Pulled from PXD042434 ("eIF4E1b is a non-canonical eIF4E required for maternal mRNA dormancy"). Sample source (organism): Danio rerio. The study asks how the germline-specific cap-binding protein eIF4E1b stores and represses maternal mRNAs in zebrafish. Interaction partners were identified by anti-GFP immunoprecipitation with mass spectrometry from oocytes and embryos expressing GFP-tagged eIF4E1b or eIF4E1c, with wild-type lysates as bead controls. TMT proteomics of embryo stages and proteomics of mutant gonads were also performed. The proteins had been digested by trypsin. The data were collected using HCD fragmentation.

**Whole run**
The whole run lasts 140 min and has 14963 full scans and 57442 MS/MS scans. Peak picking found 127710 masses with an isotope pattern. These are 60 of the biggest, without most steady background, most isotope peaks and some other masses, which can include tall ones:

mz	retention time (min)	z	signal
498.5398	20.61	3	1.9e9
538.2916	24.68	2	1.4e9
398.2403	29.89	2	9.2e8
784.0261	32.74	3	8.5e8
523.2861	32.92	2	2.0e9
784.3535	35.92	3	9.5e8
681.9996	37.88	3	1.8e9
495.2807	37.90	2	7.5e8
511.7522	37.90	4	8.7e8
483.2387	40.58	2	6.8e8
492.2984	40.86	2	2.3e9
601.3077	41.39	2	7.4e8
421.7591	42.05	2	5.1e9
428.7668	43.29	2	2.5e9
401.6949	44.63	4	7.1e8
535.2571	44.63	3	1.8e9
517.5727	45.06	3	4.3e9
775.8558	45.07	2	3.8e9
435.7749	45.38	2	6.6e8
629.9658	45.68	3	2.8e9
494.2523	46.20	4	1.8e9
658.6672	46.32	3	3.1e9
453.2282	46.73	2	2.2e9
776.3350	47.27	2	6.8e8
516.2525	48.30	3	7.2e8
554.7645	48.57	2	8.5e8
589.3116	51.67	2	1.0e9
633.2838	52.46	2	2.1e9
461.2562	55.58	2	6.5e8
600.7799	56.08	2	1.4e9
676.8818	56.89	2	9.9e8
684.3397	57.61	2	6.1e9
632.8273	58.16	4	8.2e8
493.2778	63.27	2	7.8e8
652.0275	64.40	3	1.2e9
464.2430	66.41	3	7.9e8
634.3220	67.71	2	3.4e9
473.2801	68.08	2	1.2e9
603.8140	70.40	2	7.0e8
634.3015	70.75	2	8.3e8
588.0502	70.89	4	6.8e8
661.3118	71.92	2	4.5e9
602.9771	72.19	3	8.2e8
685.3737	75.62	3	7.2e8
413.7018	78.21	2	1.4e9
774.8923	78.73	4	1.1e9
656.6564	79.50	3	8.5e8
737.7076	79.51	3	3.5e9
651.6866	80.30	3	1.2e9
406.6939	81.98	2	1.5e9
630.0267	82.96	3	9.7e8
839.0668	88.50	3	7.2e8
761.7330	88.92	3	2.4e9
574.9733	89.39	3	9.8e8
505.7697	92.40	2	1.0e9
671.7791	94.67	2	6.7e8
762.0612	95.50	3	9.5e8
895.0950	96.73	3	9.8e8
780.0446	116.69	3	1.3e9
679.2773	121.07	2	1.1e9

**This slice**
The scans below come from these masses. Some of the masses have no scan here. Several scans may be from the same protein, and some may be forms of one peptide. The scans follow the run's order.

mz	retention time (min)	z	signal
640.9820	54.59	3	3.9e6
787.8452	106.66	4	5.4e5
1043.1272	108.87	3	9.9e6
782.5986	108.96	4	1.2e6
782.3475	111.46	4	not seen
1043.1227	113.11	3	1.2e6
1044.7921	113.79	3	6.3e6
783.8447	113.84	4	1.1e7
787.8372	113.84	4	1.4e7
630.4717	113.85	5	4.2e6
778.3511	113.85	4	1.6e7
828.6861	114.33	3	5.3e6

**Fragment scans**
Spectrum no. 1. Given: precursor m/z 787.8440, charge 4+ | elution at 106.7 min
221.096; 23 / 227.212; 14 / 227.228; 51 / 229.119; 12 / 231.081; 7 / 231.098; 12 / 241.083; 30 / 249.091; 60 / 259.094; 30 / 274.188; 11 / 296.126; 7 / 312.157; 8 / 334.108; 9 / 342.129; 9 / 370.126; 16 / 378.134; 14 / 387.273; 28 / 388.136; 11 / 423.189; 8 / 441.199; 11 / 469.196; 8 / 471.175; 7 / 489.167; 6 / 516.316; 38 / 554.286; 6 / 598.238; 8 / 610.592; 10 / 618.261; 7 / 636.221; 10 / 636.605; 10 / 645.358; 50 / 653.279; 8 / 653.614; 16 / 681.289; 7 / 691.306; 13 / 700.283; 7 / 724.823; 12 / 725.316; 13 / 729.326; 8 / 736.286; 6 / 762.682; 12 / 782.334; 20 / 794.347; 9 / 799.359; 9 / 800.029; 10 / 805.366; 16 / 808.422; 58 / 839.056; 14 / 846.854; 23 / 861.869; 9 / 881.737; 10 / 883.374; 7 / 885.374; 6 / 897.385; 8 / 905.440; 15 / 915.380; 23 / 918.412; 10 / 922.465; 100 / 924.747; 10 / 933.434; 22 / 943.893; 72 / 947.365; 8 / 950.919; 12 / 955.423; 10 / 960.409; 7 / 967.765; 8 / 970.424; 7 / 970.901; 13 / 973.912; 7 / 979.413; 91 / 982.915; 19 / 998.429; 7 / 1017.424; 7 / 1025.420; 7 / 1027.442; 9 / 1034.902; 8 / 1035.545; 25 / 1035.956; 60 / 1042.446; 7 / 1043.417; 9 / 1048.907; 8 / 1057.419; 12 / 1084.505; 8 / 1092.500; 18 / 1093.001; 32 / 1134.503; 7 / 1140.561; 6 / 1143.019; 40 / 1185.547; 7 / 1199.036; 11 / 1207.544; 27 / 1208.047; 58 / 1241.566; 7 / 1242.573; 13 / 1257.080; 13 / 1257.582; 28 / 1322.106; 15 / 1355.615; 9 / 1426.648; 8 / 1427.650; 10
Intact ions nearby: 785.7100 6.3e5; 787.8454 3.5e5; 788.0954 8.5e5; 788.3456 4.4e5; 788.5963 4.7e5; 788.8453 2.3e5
Peptide call: M(ox)TEEEVETLLAGHEDANGC(mmts)INYEELVR, carrying a sodium ion in place of a proton (+21.982 Da) at an undetermined site
Certainty: 40%
Peak annotations: 274.19 [y2], 387.27 [y3], 516.32 [y4], 645.36 [y5], 808.42 [y6], 922.47 [y7], 1035.55 [y8], 1241.57 [y10], 1355.62 [y11], 1426.65 [y12], 782.33 [y13^2], 846.85 [y14^2], 915.38 [y15^2], 610.59 [y15^3], 943.89 [y16^2], 979.41 [y17^2], 653.28 [y17^3], 1035.96 [y18^2], 1092.50 [y19^2], 1143.02 [y20^2], 1207.54 [y21^2], 805.37 [y21^3], 1257.08 [y22^2], 249.09 [b2], 378.13 [b3], 636.22 [b5], 861.87 [b15^2], 897.39 [b16^2], 982.92 [b18^2], 1057.42 [b19^2], 905.44 [y7-17], 970.90 [y17-17^2], 1027.44 [y18-17^2], 1134.50 [y20-17^2], 1199.04 [y21-17^2], 231.08 [b2-18], 489.17 [b4-18], 947.37 [b8-18], 973.91 [b18-18^2], 1048.91 [b19-17^2], 221.10 [a2], 229.12 [EV internal], 231.10 [TE internal], 241.08 [EE-18 internal], 259.09 [EE internal], 370.13 [EEE-18 internal], 388.14 [EEE internal], 653.61 [y17^3 13C], 1093.00 [y19^2 13C], 1208.05 [y21^2 13C], 1257.58 [y22^2 13C], 1427.65 [y12 13C]

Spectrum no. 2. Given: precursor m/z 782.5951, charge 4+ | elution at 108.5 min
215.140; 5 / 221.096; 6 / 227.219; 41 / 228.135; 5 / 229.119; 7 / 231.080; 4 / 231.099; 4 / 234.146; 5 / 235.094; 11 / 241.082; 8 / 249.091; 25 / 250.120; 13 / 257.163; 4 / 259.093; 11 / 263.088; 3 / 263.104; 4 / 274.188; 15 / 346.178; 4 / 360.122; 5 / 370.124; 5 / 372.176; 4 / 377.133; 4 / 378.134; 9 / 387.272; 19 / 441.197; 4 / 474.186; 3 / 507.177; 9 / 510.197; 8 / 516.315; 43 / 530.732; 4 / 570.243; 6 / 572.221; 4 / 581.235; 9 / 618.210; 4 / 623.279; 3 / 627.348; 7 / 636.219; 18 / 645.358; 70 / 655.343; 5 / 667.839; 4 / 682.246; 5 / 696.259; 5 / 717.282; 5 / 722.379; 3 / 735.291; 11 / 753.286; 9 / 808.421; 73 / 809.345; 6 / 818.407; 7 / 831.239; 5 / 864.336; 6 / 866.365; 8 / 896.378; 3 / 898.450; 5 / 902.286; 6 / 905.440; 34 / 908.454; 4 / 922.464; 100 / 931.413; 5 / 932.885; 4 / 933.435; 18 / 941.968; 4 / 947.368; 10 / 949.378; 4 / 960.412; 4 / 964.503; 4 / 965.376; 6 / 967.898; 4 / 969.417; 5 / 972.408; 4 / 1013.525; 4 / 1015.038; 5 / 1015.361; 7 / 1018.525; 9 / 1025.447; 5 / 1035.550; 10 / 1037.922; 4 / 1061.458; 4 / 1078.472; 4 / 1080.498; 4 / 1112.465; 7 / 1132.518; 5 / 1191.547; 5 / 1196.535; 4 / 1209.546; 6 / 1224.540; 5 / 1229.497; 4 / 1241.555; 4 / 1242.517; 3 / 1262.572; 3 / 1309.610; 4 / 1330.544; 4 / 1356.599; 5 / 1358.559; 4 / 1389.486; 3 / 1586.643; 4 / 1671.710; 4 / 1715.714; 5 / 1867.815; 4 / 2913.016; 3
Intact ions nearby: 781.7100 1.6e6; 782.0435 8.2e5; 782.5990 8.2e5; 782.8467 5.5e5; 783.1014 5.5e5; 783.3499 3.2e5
Peptide call: M[+15.9949]TEEEVETLLAGHEDAN[+0.9840]GC[+45.9877]INYEELVR
Certainty: 90%
Peak annotations: 274.19 [y2], 387.27 [y3], 516.32 [y4], 645.36 [y5], 808.42 [y6], 922.46 [y7], 1035.55 [y8], 1241.56 [y10], 1356.60 [y11], 1671.71 [y14], 1025.45 [y18^2], 1132.52 [y20^2], 249.09 [b2], 378.13 [b3], 507.18 [b4], 636.22 [b5], 735.29 [b6], 864.34 [b7], 965.38 [b8], 1078.47 [b9], 1191.55 [b10], 1262.57 [b11], 972.41 [b18^2], 257.16 [y2-17], 627.35 [y5-18], 905.44 [y7-17], 1018.53 [y8-17], 1224.54 [y10-17], 896.38 [y15-17^2], 231.08 [b2-18], 360.12 [b3-18], 572.22 [b5-64], 618.21 [b5-18], 717.28 [b6-18], 947.37 [b8-18], 221.10 [a2], 215.14 [TL internal], 228.14 [IN internal], 229.12 [EV internal], 231.10 [TE internal], 235.09 [C[+45.9877]I-28 internal], 241.08 [EE-18 internal], 259.09 [EE internal], 263.09 [C[+45.9877]I internal], 372.18 [EEL internal], 377.13 [C[+45.9877]IN internal]

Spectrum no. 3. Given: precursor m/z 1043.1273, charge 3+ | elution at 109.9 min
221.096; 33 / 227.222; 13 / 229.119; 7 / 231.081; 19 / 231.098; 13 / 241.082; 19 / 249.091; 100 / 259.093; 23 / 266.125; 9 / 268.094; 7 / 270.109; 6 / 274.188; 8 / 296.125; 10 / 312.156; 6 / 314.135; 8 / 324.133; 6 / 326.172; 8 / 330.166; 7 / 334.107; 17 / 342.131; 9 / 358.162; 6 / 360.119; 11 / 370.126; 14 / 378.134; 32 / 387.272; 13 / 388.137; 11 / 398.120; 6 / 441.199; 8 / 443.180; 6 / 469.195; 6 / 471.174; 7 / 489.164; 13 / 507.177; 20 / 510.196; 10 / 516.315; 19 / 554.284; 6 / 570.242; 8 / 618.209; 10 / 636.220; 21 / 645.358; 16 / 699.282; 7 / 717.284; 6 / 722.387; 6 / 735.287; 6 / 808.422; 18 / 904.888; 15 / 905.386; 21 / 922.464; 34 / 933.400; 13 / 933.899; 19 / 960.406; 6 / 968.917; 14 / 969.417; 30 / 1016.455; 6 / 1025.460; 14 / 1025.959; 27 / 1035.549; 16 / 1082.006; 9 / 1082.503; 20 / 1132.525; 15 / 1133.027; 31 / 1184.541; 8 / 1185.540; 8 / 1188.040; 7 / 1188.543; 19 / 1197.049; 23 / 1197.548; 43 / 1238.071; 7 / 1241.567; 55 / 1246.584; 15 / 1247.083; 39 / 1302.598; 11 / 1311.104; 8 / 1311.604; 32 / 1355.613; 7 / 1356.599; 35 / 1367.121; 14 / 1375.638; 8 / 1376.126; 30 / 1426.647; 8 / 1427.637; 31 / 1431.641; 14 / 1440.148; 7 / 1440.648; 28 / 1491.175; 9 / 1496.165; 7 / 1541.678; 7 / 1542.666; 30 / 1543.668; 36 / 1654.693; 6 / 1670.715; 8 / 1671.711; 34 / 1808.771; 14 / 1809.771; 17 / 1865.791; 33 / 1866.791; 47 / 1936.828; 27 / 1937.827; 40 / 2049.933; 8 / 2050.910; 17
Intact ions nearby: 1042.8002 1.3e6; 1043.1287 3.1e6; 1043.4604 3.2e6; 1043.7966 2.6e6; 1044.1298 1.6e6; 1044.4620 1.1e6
Same neutral mass as scan 2, at another charge. Recurring here: scan 2's y6, y7, y8, y10, y11, y14, y18^2 and y20^2.
Peptide call: M[+15.9949]TEEEVETLLAGHEDAN[+0.9840]GC[+45.9877]INYEELVR
Certainty: 90%
Peak annotations: 274.19 [y2], 387.27 [y3], 516.32 [y4], 645.36 [y5], 808.42 [y6], 922.46 [y7], 1035.55 [y8], 1184.54 [y9], 1241.57 [y10], 1356.60 [y11], 1427.64 [y12], 1542.67 [y13], 1671.71 [y14], 1808.77 [y15], 904.89 [y15^2], 1865.79 [y16], 933.40 [y16^2], 1936.83 [y17], 968.92 [y17^2], 2049.93 [y18], 1025.46 [y18^2], 1082.01 [y19^2], 1132.53 [y20^2], 1197.05 [y21^2], 1246.58 [y22^2], 1311.10 [y23^2], 1375.64 [y24^2], 1440.15 [y25^2], 249.09 [b2], 378.13 [b3], 507.18 [b4], 636.22 [b5], 735.29 [b6], 1654.69 [y14-17], 960.41 [y17-17^2], 1016.46 [y18-18^2], 1188.04 [y21-18^2], 1188.54 [y21-17^2], 1238.07 [y22-17^2], 1302.60 [y23-17^2], 1367.12 [y24-17^2], 1431.64 [y25-17^2], 231.08 [b2-18], 314.14 [b3-64], 360.12 [b3-18], 443.18 [b4-64], 489.16 [b4-18], 618.21 [b5-18], 717.28 [b6-18], 221.10 [a2], 229.12 [EV internal], 231.10 [TE internal], 241.08 [EE-18 internal], 259.09 [EE internal], 266.13 [AGH internal], 312.16 [VET-18 internal], 324.13 [GHE internal], 330.17 [VET internal], 358.16 [EEV internal], 370.13 [EEE-18 internal], 388.14 [EEE internal], 905.39 [y15^2 13C], 933.90 [y16^2 13C], 969.42 [y17^2 13C], 1025.96 [y18^2 13C], 1082.50 [y19^2 13C], 1133.03 [y20^2 13C], 1185.54 [y9 13C], 1197.55 [y21^2 13C], 1247.08 [y22^2 13C], 1543.67 [y13 13C], 1809.77 [y15 13C], 1866.79 [y16 13C], 1937.83 [y17 13C]

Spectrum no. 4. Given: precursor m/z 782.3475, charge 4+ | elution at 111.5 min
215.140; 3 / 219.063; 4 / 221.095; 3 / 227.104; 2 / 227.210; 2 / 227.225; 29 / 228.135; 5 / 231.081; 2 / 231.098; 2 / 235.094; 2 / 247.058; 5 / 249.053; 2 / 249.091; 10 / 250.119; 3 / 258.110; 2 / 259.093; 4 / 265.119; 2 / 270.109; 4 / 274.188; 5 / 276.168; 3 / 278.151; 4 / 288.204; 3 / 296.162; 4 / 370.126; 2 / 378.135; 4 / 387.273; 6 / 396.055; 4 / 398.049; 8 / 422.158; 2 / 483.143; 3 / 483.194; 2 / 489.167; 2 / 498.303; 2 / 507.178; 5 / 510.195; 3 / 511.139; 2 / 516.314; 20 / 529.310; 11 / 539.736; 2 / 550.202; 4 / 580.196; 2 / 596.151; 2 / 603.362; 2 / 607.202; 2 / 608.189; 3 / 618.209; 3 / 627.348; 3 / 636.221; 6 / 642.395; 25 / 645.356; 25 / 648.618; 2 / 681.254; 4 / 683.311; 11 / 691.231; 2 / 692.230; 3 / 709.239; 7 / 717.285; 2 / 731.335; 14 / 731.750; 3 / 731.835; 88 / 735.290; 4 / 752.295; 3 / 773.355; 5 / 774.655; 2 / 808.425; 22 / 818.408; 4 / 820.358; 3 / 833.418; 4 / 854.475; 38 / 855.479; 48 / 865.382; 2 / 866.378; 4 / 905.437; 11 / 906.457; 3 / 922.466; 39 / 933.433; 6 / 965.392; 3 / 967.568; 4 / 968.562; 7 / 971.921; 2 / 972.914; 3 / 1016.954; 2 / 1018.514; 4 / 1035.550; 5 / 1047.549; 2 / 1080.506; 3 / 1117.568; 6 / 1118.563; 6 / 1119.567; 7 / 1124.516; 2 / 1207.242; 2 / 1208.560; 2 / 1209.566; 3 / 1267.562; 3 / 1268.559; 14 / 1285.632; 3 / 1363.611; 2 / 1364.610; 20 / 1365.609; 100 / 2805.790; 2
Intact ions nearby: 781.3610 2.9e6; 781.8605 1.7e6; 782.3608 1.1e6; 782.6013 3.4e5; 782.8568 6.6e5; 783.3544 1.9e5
Compared with scan 2, the neutral mass is about 0.99 Da lighter. Shared peaks include that scan's b6, y2, y3, y4, y5, y6, y7 and y8. Shifted by that mass, divided by the ion's charge: scan 2's b18^2 to 971.92.
Peptide call: M[+15.9949]TEEEVETLLAGHEDANGC[+45.9877]INYEELVR
Certainty: 90%
Peak annotations: 274.19 [y2], 387.27 [y3], 516.31 [y4], 645.36 [y5], 808.43 [y6], 922.47 [y7], 1035.55 [y8], 249.09 [b2], 378.14 [b3], 507.18 [b4], 636.22 [b5], 735.29 [b6], 971.92 [b18^2], 498.30 [y4-18], 627.35 [y5-18], 905.44 [y7-17], 1018.51 [y8-17], 231.08 [b2-18], 489.17 [b4-18], 618.21 [b5-18], 717.29 [b6-18], 221.10 [a2], 422.16 [YEE internal]

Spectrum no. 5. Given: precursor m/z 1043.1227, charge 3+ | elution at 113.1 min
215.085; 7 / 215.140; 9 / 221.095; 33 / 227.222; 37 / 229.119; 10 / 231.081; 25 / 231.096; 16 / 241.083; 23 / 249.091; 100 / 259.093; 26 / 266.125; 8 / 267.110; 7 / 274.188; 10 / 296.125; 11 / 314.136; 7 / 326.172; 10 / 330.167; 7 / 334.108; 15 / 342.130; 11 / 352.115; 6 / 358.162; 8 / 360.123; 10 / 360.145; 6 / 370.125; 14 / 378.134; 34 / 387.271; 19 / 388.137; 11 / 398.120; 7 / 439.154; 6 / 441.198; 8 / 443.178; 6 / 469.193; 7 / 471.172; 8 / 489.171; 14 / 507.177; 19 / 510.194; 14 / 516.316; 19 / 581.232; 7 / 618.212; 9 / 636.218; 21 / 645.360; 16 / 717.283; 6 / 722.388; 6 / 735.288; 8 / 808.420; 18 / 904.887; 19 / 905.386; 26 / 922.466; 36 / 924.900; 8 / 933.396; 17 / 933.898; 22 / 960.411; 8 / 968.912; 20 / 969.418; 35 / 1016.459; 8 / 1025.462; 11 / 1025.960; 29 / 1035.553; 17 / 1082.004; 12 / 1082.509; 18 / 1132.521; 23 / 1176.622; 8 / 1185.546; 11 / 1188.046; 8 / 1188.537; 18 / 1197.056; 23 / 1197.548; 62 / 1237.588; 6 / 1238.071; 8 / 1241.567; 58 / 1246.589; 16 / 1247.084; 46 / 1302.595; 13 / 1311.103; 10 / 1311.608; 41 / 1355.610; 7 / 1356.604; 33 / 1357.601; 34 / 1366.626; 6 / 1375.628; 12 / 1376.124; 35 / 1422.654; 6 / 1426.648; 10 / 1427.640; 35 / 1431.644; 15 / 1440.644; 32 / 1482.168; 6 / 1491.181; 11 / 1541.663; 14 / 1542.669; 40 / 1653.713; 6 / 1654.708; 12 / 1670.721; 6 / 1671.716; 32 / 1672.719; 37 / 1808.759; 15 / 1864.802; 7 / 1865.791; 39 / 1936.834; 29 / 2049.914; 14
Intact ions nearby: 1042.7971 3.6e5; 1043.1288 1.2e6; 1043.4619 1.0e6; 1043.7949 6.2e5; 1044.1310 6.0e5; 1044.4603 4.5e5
Same neutral mass as scan 2, in a different charge state, but 5 min later. The peaks in common include that scan's y6, y7, y8, y10, y11, y14, y18^2 and y20^2.
Peptide call: M[+15.9949]TEEEVETLLAGHEDAN[+0.9840]GC[+45.9877]INYEELVR
Certainty: 90%
Peak annotations: 274.19 [y2], 387.27 [y3], 516.32 [y4], 645.36 [y5], 808.42 [y6], 922.47 [y7], 1035.55 [y8], 1241.57 [y10], 1356.60 [y11], 1427.64 [y12], 1542.67 [y13], 1671.72 [y14], 1808.76 [y15], 904.89 [y15^2], 1865.79 [y16], 933.40 [y16^2], 1936.83 [y17], 968.91 [y17^2], 2049.91 [y18], 1025.46 [y18^2], 1082.00 [y19^2], 1132.52 [y20^2], 1197.06 [y21^2], 1246.59 [y22^2], 1311.10 [y23^2], 1375.63 [y24^2], 249.09 [b2], 378.13 [b3], 507.18 [b4], 636.22 [b5], 735.29 [b6], 1653.71 [y14-18], 960.41 [y17-17^2], 1016.46 [y18-18^2], 1188.05 [y21-18^2], 1188.54 [y21-17^2], 1237.59 [y22-18^2], 1238.07 [y22-17^2], 1302.60 [y23-17^2], 1366.63 [y24-18^2], 1431.64 [y25-17^2], 1482.17 [y26-17^2], 231.08 [b2-18], 314.14 [b3-64], 360.12 [b3-18], 443.18 [b4-64], 489.17 [b4-18], 618.21 [b5-18], 717.28 [b6-18], 221.10 [a2], 215.14 [TL internal], 229.12 [EV internal], 231.10 [TE internal], 241.08 [EE-18 internal], 259.09 [EE internal], 266.13 [AGH internal], 267.11 [HE internal], 330.17 [VET internal], 342.13 [TEE-18 internal], 358.16 [EEV internal], 360.15 [TEE internal], 370.13 [EEE-18 internal], 388.14 [EEE internal], 905.39 [y15^2 13C], 933.90 [y16^2 13C], 969.42 [y17^2 13C], 1082.51 [y19^2 13C], 1197.55 [y21^2 13C], 1247.08 [y22^2 13C], 1357.60 [y11 13C], 1376.12 [y24^2 13C], 1654.71 [y14-18 13C], 1672.72 [y14 13C]

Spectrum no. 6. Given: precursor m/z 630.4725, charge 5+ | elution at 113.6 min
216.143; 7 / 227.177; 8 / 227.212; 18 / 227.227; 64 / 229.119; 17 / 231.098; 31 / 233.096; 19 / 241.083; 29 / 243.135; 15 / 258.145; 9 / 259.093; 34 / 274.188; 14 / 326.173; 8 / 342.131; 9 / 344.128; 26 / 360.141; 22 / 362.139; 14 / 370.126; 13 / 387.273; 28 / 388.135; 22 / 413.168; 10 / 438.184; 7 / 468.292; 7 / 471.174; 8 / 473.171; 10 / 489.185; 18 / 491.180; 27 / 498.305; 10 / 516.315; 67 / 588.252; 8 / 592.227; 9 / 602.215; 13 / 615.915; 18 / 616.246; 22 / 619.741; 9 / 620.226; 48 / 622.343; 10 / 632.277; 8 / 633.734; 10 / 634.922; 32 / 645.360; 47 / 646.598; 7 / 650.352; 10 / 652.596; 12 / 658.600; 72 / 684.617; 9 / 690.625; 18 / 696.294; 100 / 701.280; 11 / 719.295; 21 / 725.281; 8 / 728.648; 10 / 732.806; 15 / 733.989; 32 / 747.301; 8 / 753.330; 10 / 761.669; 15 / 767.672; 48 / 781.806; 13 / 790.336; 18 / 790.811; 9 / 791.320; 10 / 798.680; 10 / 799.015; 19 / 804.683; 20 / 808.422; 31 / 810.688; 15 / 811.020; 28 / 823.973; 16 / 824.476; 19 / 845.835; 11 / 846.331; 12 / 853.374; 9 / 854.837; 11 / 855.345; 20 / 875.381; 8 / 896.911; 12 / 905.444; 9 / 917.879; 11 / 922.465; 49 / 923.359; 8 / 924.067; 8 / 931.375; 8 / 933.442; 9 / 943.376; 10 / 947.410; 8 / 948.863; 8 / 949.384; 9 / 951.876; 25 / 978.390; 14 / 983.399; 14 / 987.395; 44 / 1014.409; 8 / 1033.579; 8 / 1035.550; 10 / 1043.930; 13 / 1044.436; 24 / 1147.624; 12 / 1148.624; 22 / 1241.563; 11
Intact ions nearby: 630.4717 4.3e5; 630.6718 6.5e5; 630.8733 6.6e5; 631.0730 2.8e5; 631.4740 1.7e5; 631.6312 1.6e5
Peptide call: MTEEEVETLLAGHEDANGC(mmts)INYEELVR and a calcium ion in place of two protons (+37.947 Da), position not fixed by the fragments
Certainty: 40%
Peak annotations: 274.19 [y2], 387.27 [y3], 516.32 [y4], 645.36 [y5], 808.42 [y6], 922.47 [y7], 1035.55 [y8], 1241.56 [y10], 854.84 [y14^2], 923.36 [y15^2], 615.92 [y15^3], 951.88 [y16^2], 634.92 [y16^3], 987.40 [y17^2], 658.60 [y17^3], 1043.93 [y18^2], 696.29 [y18^3], 733.99 [y19^3], 767.67 [y20^3], 810.69 [y21^3], 233.10 [b2], 362.14 [b3], 491.18 [b4], 620.23 [b5], 719.30 [b6], 949.38 [b8], 498.31 [y4-18], 905.44 [y7-17], 845.84 [y14-18^2], 846.33 [y14-17^2], 978.39 [y17-18^2], 344.13 [b3-18], 473.17 [b4-18], 602.22 [b5-18], 701.28 [b6-18], 931.38 [b8-18], 592.23 [a5], 227.18 [LL internal], 229.12 [EV internal], 231.10 [TE internal], 241.08 [EE-18 internal], 243.14 [EL internal], 259.09 [EE internal], 342.13 [TEE-18 internal], 360.14 [TEE internal], 370.13 [EEE-18 internal], 388.14 [EEE internal], 489.19 [TEEE internal], 616.25 [y15^3 13C], 811.02 [y21^3 13C], 855.35 [y14^2 13C], 1044.44 [y18^2 13C]

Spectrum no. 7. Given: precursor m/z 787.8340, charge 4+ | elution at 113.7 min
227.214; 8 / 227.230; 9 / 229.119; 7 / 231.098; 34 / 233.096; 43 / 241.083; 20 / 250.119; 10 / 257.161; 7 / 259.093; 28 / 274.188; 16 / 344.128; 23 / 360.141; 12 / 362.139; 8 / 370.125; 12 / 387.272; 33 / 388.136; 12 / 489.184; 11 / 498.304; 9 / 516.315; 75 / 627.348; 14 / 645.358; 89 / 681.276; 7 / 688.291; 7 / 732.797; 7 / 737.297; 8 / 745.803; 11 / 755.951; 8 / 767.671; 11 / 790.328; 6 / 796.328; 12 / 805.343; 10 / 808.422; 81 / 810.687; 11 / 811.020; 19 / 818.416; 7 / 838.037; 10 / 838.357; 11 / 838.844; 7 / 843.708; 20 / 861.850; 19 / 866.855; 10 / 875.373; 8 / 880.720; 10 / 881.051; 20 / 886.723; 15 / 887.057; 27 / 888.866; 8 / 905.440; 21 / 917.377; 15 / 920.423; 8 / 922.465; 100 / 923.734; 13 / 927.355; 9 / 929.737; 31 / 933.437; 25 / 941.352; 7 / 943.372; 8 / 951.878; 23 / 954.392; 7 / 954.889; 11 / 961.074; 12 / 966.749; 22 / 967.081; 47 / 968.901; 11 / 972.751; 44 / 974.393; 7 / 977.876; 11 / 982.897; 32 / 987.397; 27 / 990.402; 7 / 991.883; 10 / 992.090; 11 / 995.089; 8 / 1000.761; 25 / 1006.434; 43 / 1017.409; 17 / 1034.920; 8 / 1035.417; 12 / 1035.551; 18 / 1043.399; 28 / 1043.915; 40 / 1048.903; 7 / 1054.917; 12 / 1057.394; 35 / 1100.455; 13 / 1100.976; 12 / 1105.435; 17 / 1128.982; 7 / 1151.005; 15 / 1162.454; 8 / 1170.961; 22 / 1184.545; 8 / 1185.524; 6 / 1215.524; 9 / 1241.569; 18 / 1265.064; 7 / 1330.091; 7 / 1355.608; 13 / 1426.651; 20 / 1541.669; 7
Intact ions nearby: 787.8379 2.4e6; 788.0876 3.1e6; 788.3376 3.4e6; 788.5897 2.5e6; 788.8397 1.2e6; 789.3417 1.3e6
Peptide call: MTEEEVETLLAGHEDANGC(mmts)INYEELVR + a calcium ion in place of two protons (+37.947 Da) (site open)
Certainty: 40%
Peak annotations: 274.19 [y2], 387.27 [y3], 516.32 [y4], 645.36 [y5], 808.42 [y6], 922.47 [y7], 1035.55 [y8], 1184.55 [y9], 1241.57 [y10], 1355.61 [y11], 1426.65 [y12], 1541.67 [y13], 951.88 [y16^2], 987.40 [y17^2], 1151.01 [y20^2], 767.67 [y20^3], 1215.52 [y21^2], 810.69 [y21^3], 1265.06 [y22^2], 843.71 [y22^3], 886.72 [y23^3], 929.74 [y24^3], 972.75 [y25^3], 1006.43 [y26^3], 233.10 [b2], 362.14 [b3], 861.85 [b15^2], 954.39 [b17^2], 982.90 [b18^2], 1057.39 [b19^2], 1170.96 [b21^2], 257.16 [y2-17], 498.30 [y4-18], 627.35 [y5-18], 905.44 [y7-17], 943.37 [y16-17^2], 1035.42 [y18-17^2], 344.13 [b3-18], 974.39 [b18-17^2], 1105.44 [b20-17^2], 1162.45 [b21-17^2], 229.12 [EV internal], 231.10 [TE internal], 241.08 [EE-18 internal], 259.09 [EE internal], 360.14 [TEE internal], 370.13 [EEE-18 internal], 388.14 [EEE internal], 489.18 [TEEE internal], 811.02 [y21^3 13C], 887.06 [y23^3 13C], 954.89 [b17^2 13C]

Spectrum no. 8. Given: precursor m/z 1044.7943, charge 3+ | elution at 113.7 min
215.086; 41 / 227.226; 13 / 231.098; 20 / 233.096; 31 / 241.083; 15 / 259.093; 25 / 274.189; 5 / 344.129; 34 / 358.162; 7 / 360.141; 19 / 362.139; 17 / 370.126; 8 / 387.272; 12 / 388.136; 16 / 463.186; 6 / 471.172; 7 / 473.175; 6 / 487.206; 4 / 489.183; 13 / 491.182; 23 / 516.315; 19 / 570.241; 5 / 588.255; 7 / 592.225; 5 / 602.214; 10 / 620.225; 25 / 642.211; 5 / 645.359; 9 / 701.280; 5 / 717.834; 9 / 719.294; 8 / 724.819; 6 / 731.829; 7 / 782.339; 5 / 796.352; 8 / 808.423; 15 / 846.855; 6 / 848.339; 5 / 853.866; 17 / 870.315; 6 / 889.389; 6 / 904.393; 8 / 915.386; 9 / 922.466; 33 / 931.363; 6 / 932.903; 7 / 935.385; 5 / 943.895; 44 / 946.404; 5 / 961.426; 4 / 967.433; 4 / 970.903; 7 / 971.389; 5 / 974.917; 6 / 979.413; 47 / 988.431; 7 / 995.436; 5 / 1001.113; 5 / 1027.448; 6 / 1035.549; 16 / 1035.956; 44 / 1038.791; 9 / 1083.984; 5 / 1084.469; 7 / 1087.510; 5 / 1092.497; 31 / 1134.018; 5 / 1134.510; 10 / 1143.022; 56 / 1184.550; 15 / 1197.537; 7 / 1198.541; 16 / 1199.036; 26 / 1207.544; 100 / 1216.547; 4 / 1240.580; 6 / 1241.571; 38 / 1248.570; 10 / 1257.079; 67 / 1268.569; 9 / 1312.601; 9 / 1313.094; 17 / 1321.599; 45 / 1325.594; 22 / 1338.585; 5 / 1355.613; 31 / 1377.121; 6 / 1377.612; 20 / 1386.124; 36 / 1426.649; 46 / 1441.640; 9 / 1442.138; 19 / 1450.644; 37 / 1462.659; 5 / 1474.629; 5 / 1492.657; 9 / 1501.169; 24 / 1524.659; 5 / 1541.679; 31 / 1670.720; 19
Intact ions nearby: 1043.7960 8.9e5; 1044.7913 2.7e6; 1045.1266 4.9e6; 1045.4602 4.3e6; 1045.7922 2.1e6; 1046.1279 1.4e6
Peptide call: unidentified

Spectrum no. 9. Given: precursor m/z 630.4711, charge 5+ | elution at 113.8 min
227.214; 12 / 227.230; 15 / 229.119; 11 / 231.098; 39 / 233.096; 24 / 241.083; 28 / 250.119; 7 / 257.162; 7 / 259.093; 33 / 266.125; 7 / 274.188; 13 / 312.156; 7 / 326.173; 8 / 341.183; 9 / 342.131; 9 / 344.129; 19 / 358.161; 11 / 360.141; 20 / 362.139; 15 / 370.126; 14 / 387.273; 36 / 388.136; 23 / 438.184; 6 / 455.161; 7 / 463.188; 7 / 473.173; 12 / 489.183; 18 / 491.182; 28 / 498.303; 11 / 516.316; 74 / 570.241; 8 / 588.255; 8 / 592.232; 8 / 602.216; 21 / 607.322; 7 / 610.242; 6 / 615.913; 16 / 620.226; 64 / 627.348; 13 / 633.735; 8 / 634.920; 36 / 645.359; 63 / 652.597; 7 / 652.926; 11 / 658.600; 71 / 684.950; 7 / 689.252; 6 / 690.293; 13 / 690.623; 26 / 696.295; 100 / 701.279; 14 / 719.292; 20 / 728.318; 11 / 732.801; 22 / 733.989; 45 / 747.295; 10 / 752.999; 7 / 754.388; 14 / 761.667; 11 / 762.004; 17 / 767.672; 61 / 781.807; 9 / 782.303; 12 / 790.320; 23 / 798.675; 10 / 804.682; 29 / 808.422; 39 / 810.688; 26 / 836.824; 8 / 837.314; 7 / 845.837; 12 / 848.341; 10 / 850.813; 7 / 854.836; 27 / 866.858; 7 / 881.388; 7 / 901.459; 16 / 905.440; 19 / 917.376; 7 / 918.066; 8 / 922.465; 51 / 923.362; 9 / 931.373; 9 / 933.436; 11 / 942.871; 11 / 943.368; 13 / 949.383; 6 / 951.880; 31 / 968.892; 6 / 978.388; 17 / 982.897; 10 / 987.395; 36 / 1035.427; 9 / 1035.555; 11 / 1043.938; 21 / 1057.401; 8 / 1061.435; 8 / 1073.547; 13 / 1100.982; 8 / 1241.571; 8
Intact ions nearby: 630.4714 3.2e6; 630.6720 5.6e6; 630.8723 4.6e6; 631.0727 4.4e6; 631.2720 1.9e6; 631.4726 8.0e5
Peptide call: MTEEEVETLLAGHEDANGC(mmts)INYEELVR and a calcium ion in place of two protons (+37.947 Da), position not fixed by the fragments
Certainty: 40%
Peak annotations: 274.19 [y2], 387.27 [y3], 516.32 [y4], 645.36 [y5], 808.42 [y6], 922.47 [y7], 1035.56 [y8], 1241.57 [y10], 790.32 [y13^2], 854.84 [y14^2], 923.36 [y15^2], 615.91 [y15^3], 951.88 [y16^2], 634.92 [y16^3], 987.40 [y17^2], 658.60 [y17^3], 1043.94 [y18^2], 696.30 [y18^3], 733.99 [y19^3], 767.67 [y20^3], 810.69 [y21^3], 233.10 [b2], 362.14 [b3], 491.18 [b4], 620.23 [b5], 719.29 [b6], 848.34 [b7], 949.38 [b8], 982.90 [b18^2], 1057.40 [b19^2], 257.16 [y2-17], 498.30 [y4-18], 627.35 [y5-18], 905.44 [y7-17], 781.81 [y13-17^2], 845.84 [y14-18^2], 942.87 [y16-18^2], 943.37 [y16-17^2], 978.39 [y17-18^2], 1035.43 [y18-17^2], 344.13 [b3-18], 473.17 [b4-18], 602.22 [b5-18], 701.28 [b6-18], 931.37 [b8-18], 463.19 [a4], 592.23 [a5], 229.12 [EV internal], 231.10 [TE internal], 241.08 [EE-18 internal], 259.09 [EE internal], 266.13 [AGH internal], 342.13 [TEE-18 internal], 358.16 [EEV internal], 360.14 [TEE internal], 370.13 [EEE-18 internal], 388.14 [EEE internal], 489.18 [TEEE internal], 782.30 [y13-17^2 13C]

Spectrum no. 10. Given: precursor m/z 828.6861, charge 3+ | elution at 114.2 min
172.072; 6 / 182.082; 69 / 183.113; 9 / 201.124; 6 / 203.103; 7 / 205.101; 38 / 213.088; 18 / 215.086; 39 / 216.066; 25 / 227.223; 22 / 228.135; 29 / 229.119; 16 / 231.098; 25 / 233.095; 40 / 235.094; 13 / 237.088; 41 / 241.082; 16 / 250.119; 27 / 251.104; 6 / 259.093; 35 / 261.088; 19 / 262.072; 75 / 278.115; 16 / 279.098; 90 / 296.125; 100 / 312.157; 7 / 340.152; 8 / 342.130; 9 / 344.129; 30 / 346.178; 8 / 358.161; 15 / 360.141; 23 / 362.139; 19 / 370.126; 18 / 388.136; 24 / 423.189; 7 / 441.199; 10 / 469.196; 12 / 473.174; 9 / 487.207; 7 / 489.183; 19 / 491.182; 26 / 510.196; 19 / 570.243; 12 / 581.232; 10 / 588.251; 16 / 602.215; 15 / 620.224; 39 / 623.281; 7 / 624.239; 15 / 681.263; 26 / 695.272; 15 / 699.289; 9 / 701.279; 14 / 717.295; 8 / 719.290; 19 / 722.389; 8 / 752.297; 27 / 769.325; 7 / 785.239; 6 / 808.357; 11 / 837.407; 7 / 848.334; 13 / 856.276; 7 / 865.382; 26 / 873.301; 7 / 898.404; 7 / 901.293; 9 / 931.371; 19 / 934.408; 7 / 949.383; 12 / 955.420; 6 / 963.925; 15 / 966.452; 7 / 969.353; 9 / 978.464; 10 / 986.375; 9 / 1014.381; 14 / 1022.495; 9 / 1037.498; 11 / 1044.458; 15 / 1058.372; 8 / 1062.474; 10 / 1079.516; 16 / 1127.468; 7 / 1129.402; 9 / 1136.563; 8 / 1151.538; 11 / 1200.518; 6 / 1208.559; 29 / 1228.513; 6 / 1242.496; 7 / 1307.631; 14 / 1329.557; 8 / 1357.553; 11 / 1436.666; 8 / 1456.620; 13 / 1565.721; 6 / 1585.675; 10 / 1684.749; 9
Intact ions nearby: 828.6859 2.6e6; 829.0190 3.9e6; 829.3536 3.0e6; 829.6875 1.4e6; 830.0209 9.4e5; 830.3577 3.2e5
Peptide call: MTEEEVETLLAGHEDANGC[+45.9877]INY
Certainty: 90%
Peak annotations: 182.08 [y1], 296.13 [y2], 233.10 [b2], 362.14 [b3], 491.18 [b4], 620.22 [b5], 719.29 [b6], 848.33 [b7], 949.38 [b8], 1062.47 [b9], 1684.75 [b15], 963.93 [b18^2], 278.12 [y2-18], 279.10 [y2-17], 215.09 [b2-18], 344.13 [b3-18], 473.17 [b4-18], 602.22 [b5-18], 701.28 [b6-18], 931.37 [b8-18], 1044.46 [b9-18], 955.42 [b18-17^2], 205.10 [a2], 340.15 [EEV-18 internal], 342.13 [TEE-18 internal], 358.16 [EEV internal], 360.14 [TEE internal], 370.13 [EEE-18 internal], 388.14 [EEE internal], 487.21 [EEEV internal], 489.18 [TEEE internal]

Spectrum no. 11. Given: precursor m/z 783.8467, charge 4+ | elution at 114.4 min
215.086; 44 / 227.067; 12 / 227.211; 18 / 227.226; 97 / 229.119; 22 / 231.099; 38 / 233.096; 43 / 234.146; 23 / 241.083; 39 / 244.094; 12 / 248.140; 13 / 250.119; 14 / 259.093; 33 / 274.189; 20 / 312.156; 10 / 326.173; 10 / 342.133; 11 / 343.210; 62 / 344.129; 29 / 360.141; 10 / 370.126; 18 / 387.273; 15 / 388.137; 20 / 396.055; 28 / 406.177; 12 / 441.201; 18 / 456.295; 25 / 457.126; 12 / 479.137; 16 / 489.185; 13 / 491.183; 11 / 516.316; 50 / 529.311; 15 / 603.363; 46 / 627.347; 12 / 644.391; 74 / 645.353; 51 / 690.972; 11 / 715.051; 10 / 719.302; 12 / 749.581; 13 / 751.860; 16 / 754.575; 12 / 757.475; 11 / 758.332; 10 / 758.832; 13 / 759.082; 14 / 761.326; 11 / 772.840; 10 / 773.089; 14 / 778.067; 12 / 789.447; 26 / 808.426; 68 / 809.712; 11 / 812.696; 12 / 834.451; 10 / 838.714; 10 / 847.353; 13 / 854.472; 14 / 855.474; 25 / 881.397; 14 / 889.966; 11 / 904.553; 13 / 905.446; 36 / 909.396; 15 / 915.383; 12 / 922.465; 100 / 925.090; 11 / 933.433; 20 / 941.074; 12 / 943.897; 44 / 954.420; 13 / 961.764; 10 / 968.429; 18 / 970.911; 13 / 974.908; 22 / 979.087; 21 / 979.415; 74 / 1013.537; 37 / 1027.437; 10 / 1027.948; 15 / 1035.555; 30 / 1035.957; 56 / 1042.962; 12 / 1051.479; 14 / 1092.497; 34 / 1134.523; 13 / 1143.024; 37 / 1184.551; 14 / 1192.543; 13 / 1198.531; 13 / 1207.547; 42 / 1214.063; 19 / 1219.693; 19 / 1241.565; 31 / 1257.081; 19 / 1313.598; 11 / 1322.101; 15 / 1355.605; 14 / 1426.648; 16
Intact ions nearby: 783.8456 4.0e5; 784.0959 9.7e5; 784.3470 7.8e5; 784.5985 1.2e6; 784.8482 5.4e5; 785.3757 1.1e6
Peptide call: MTEEEVETLLAGHEDANGC(mmts)INYEELVR, carrying a sodium ion in place of a proton (+21.982 Da) at an undetermined site
Certainty: 40%
Peak annotations: 274.19 [y2], 387.27 [y3], 516.32 [y4], 645.35 [y5], 808.43 [y6], 922.47 [y7], 1035.56 [y8], 1184.55 [y9], 1241.57 [y10], 1355.61 [y11], 1426.65 [y12], 915.38 [y15^2], 943.90 [y16^2], 979.42 [y17^2], 1035.96 [y18^2], 690.97 [y18^3], 1092.50 [y19^2], 1143.02 [y20^2], 1207.55 [y21^2], 1257.08 [y22^2], 881.40 [y23^3], 233.10 [b2], 491.18 [b4], 719.30 [b6], 974.91 [b18^2], 627.35 [y5-18], 905.45 [y7-17], 970.91 [y17-17^2], 1027.44 [y18-17^2], 1134.52 [y20-17^2], 1198.53 [y21-18^2], 215.09 [b2-18], 344.13 [b3-18], 229.12 [EV internal], 231.10 [TE internal], 241.08 [EE-18 internal], 259.09 [EE internal], 342.13 [TEE-18 internal], 360.14 [TEE internal], 370.13 [EEE-18 internal], 388.14 [EEE internal], 489.19 [TEEE internal], 1027.95 [y18-17^2 13C]

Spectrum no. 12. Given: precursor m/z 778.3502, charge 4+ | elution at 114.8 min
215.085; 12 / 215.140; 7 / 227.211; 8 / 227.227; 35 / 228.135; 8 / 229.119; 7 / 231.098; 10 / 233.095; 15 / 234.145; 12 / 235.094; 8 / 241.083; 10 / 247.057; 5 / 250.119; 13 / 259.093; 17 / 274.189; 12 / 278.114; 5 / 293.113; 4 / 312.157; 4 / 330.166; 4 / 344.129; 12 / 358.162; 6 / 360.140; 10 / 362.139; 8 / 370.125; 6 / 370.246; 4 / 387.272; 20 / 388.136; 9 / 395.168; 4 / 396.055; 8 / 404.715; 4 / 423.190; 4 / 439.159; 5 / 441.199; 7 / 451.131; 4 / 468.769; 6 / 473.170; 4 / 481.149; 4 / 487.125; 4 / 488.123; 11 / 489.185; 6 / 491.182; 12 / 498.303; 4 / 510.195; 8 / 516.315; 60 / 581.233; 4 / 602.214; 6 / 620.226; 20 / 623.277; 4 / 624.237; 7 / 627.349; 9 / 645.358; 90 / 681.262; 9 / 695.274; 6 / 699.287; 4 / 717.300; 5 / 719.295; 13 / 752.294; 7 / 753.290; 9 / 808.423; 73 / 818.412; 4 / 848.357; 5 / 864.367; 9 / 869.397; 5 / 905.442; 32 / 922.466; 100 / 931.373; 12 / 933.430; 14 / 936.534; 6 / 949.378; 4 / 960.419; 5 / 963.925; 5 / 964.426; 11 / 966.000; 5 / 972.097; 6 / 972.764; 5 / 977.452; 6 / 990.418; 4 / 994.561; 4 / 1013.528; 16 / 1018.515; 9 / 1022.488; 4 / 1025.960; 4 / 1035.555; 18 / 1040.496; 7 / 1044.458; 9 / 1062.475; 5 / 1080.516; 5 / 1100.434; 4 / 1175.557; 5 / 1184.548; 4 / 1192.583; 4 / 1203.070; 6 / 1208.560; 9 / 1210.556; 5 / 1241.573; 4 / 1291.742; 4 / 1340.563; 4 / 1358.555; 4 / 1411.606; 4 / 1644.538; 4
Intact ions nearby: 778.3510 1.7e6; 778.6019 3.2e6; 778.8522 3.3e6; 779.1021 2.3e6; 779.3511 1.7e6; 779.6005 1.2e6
Compared with scan 4, the neutral mass is about 15.99 Da lighter. Recurring here: that scan's y2, y3, y4, y5, y6, y7 and y8. Shifted by that mass: that scan's b2 to 233.10, b3 to 362.14, b4 to 491.18, b5 to 620.23, b6 to 719.30.
Peptide call: MTEEEVETLLAGHEDANGC[+45.9877]INYEELVR
Certainty: 90%
Peak annotations: 274.19 [y2], 387.27 [y3], 516.32 [y4], 645.36 [y5], 808.42 [y6], 404.72 [y6^2], 922.47 [y7], 1035.56 [y8], 1184.55 [y9], 1241.57 [y10], 233.10 [b2], 362.14 [b3], 491.18 [b4], 620.23 [b5], 719.30 [b6], 949.38 [b8], 1062.48 [b9], 1175.56 [b10], 963.93 [b18^2], 370.25 [y3-17], 498.30 [y4-18], 627.35 [y5-18], 905.44 [y7-17], 1018.52 [y8-17], 215.09 [b2-18], 344.13 [b3-18], 473.17 [b4-18], 602.21 [b5-18], 931.37 [b8-18], 1044.46 [b9-18], 869.40 [b16-18^2], 215.14 [TL internal], 228.14 [IN internal], 229.12 [EV internal], 231.10 [TE internal], 241.08 [EE-18 internal], 250.12 [NY-28 internal], 259.09 [EE internal], 278.11 [NY internal], 293.11 [YE internal], 312.16 [VET-18 internal], 330.17 [VET internal], 358.16 [EEV internal], 360.14 [TEE internal], 370.13 [EEE-18 internal], 388.14 [EEE internal], 395.17 [AGHE internal], 439.16 [GHED internal], 489.19 [TEEE internal], 964.43 [b18^2 13C]

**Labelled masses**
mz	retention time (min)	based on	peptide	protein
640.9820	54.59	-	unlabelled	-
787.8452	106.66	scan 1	M(ox)TEEEVETLLAGHEDANGC(mmts)INYEELVR, carrying a sodium ion in place of a proton (+21.982 Da) at an undetermined site (only a guess)	Uncharacterized protein isoform X4 (A0A8M6Z3P2), if the peptide is right
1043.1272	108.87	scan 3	M[+15.9949]TEEEVETLLAGHEDAN[+0.9840]GC[+45.9877]INYEELVR	Uncharacterized protein isoform X4 (A0A8M6Z3P2)
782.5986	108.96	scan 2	M[+15.9949]TEEEVETLLAGHEDAN[+0.9840]GC[+45.9877]INYEELVR	Uncharacterized protein isoform X4 (A0A8M6Z3P2)
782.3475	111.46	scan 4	M[+15.9949]TEEEVETLLAGHEDANGC[+45.9877]INYEELVR	Uncharacterized protein isoform X4 (A0A8M6Z3P2)
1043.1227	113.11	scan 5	M[+15.9949]TEEEVETLLAGHEDAN[+0.9840]GC[+45.9877]INYEELVR	Uncharacterized protein isoform X4 (A0A8M6Z3P2)
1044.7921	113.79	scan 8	unlabelled	-
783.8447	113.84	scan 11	MTEEEVETLLAGHEDANGC(mmts)INYEELVR and a sodium ion in place of a proton (+21.982 Da), position not fixed by the fragments (only a guess)	Uncharacterized protein isoform X4 (A0A8M6Z3P2), if the peptide is right
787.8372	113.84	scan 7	MTEEEVETLLAGHEDANGC(mmts)INYEELVR + a calcium ion in place of two protons (+37.947 Da) (site open) (only a guess)	Uncharacterized protein isoform X4 (A0A8M6Z3P2), if the peptide is right
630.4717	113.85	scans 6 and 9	MTEEEVETLLAGHEDANGC(mmts)INYEELVR + a calcium ion in place of two protons (+37.947 Da) (site open) (only a guess)	Uncharacterized protein isoform X4 (A0A8M6Z3P2), if the peptide is right
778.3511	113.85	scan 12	MTEEEVETLLAGHEDANGC[+45.9877]INYEELVR	Uncharacterized protein isoform X4 (A0A8M6Z3P2)
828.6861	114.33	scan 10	MTEEEVETLLAGHEDANGC[+45.9877]INY	Uncharacterized protein isoform X4 (A0A8M6Z3P2)

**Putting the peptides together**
- Scans 2, 3, 4, 5, 10 and 12: 2 peptides of Uncharacterized protein isoform X4 (hm:zehn1575, A0A8M6Z3P2). These scans cover residues 178-204 of its 209 residues. Scans 1, 6, 7, 9 and 11 may belong here too.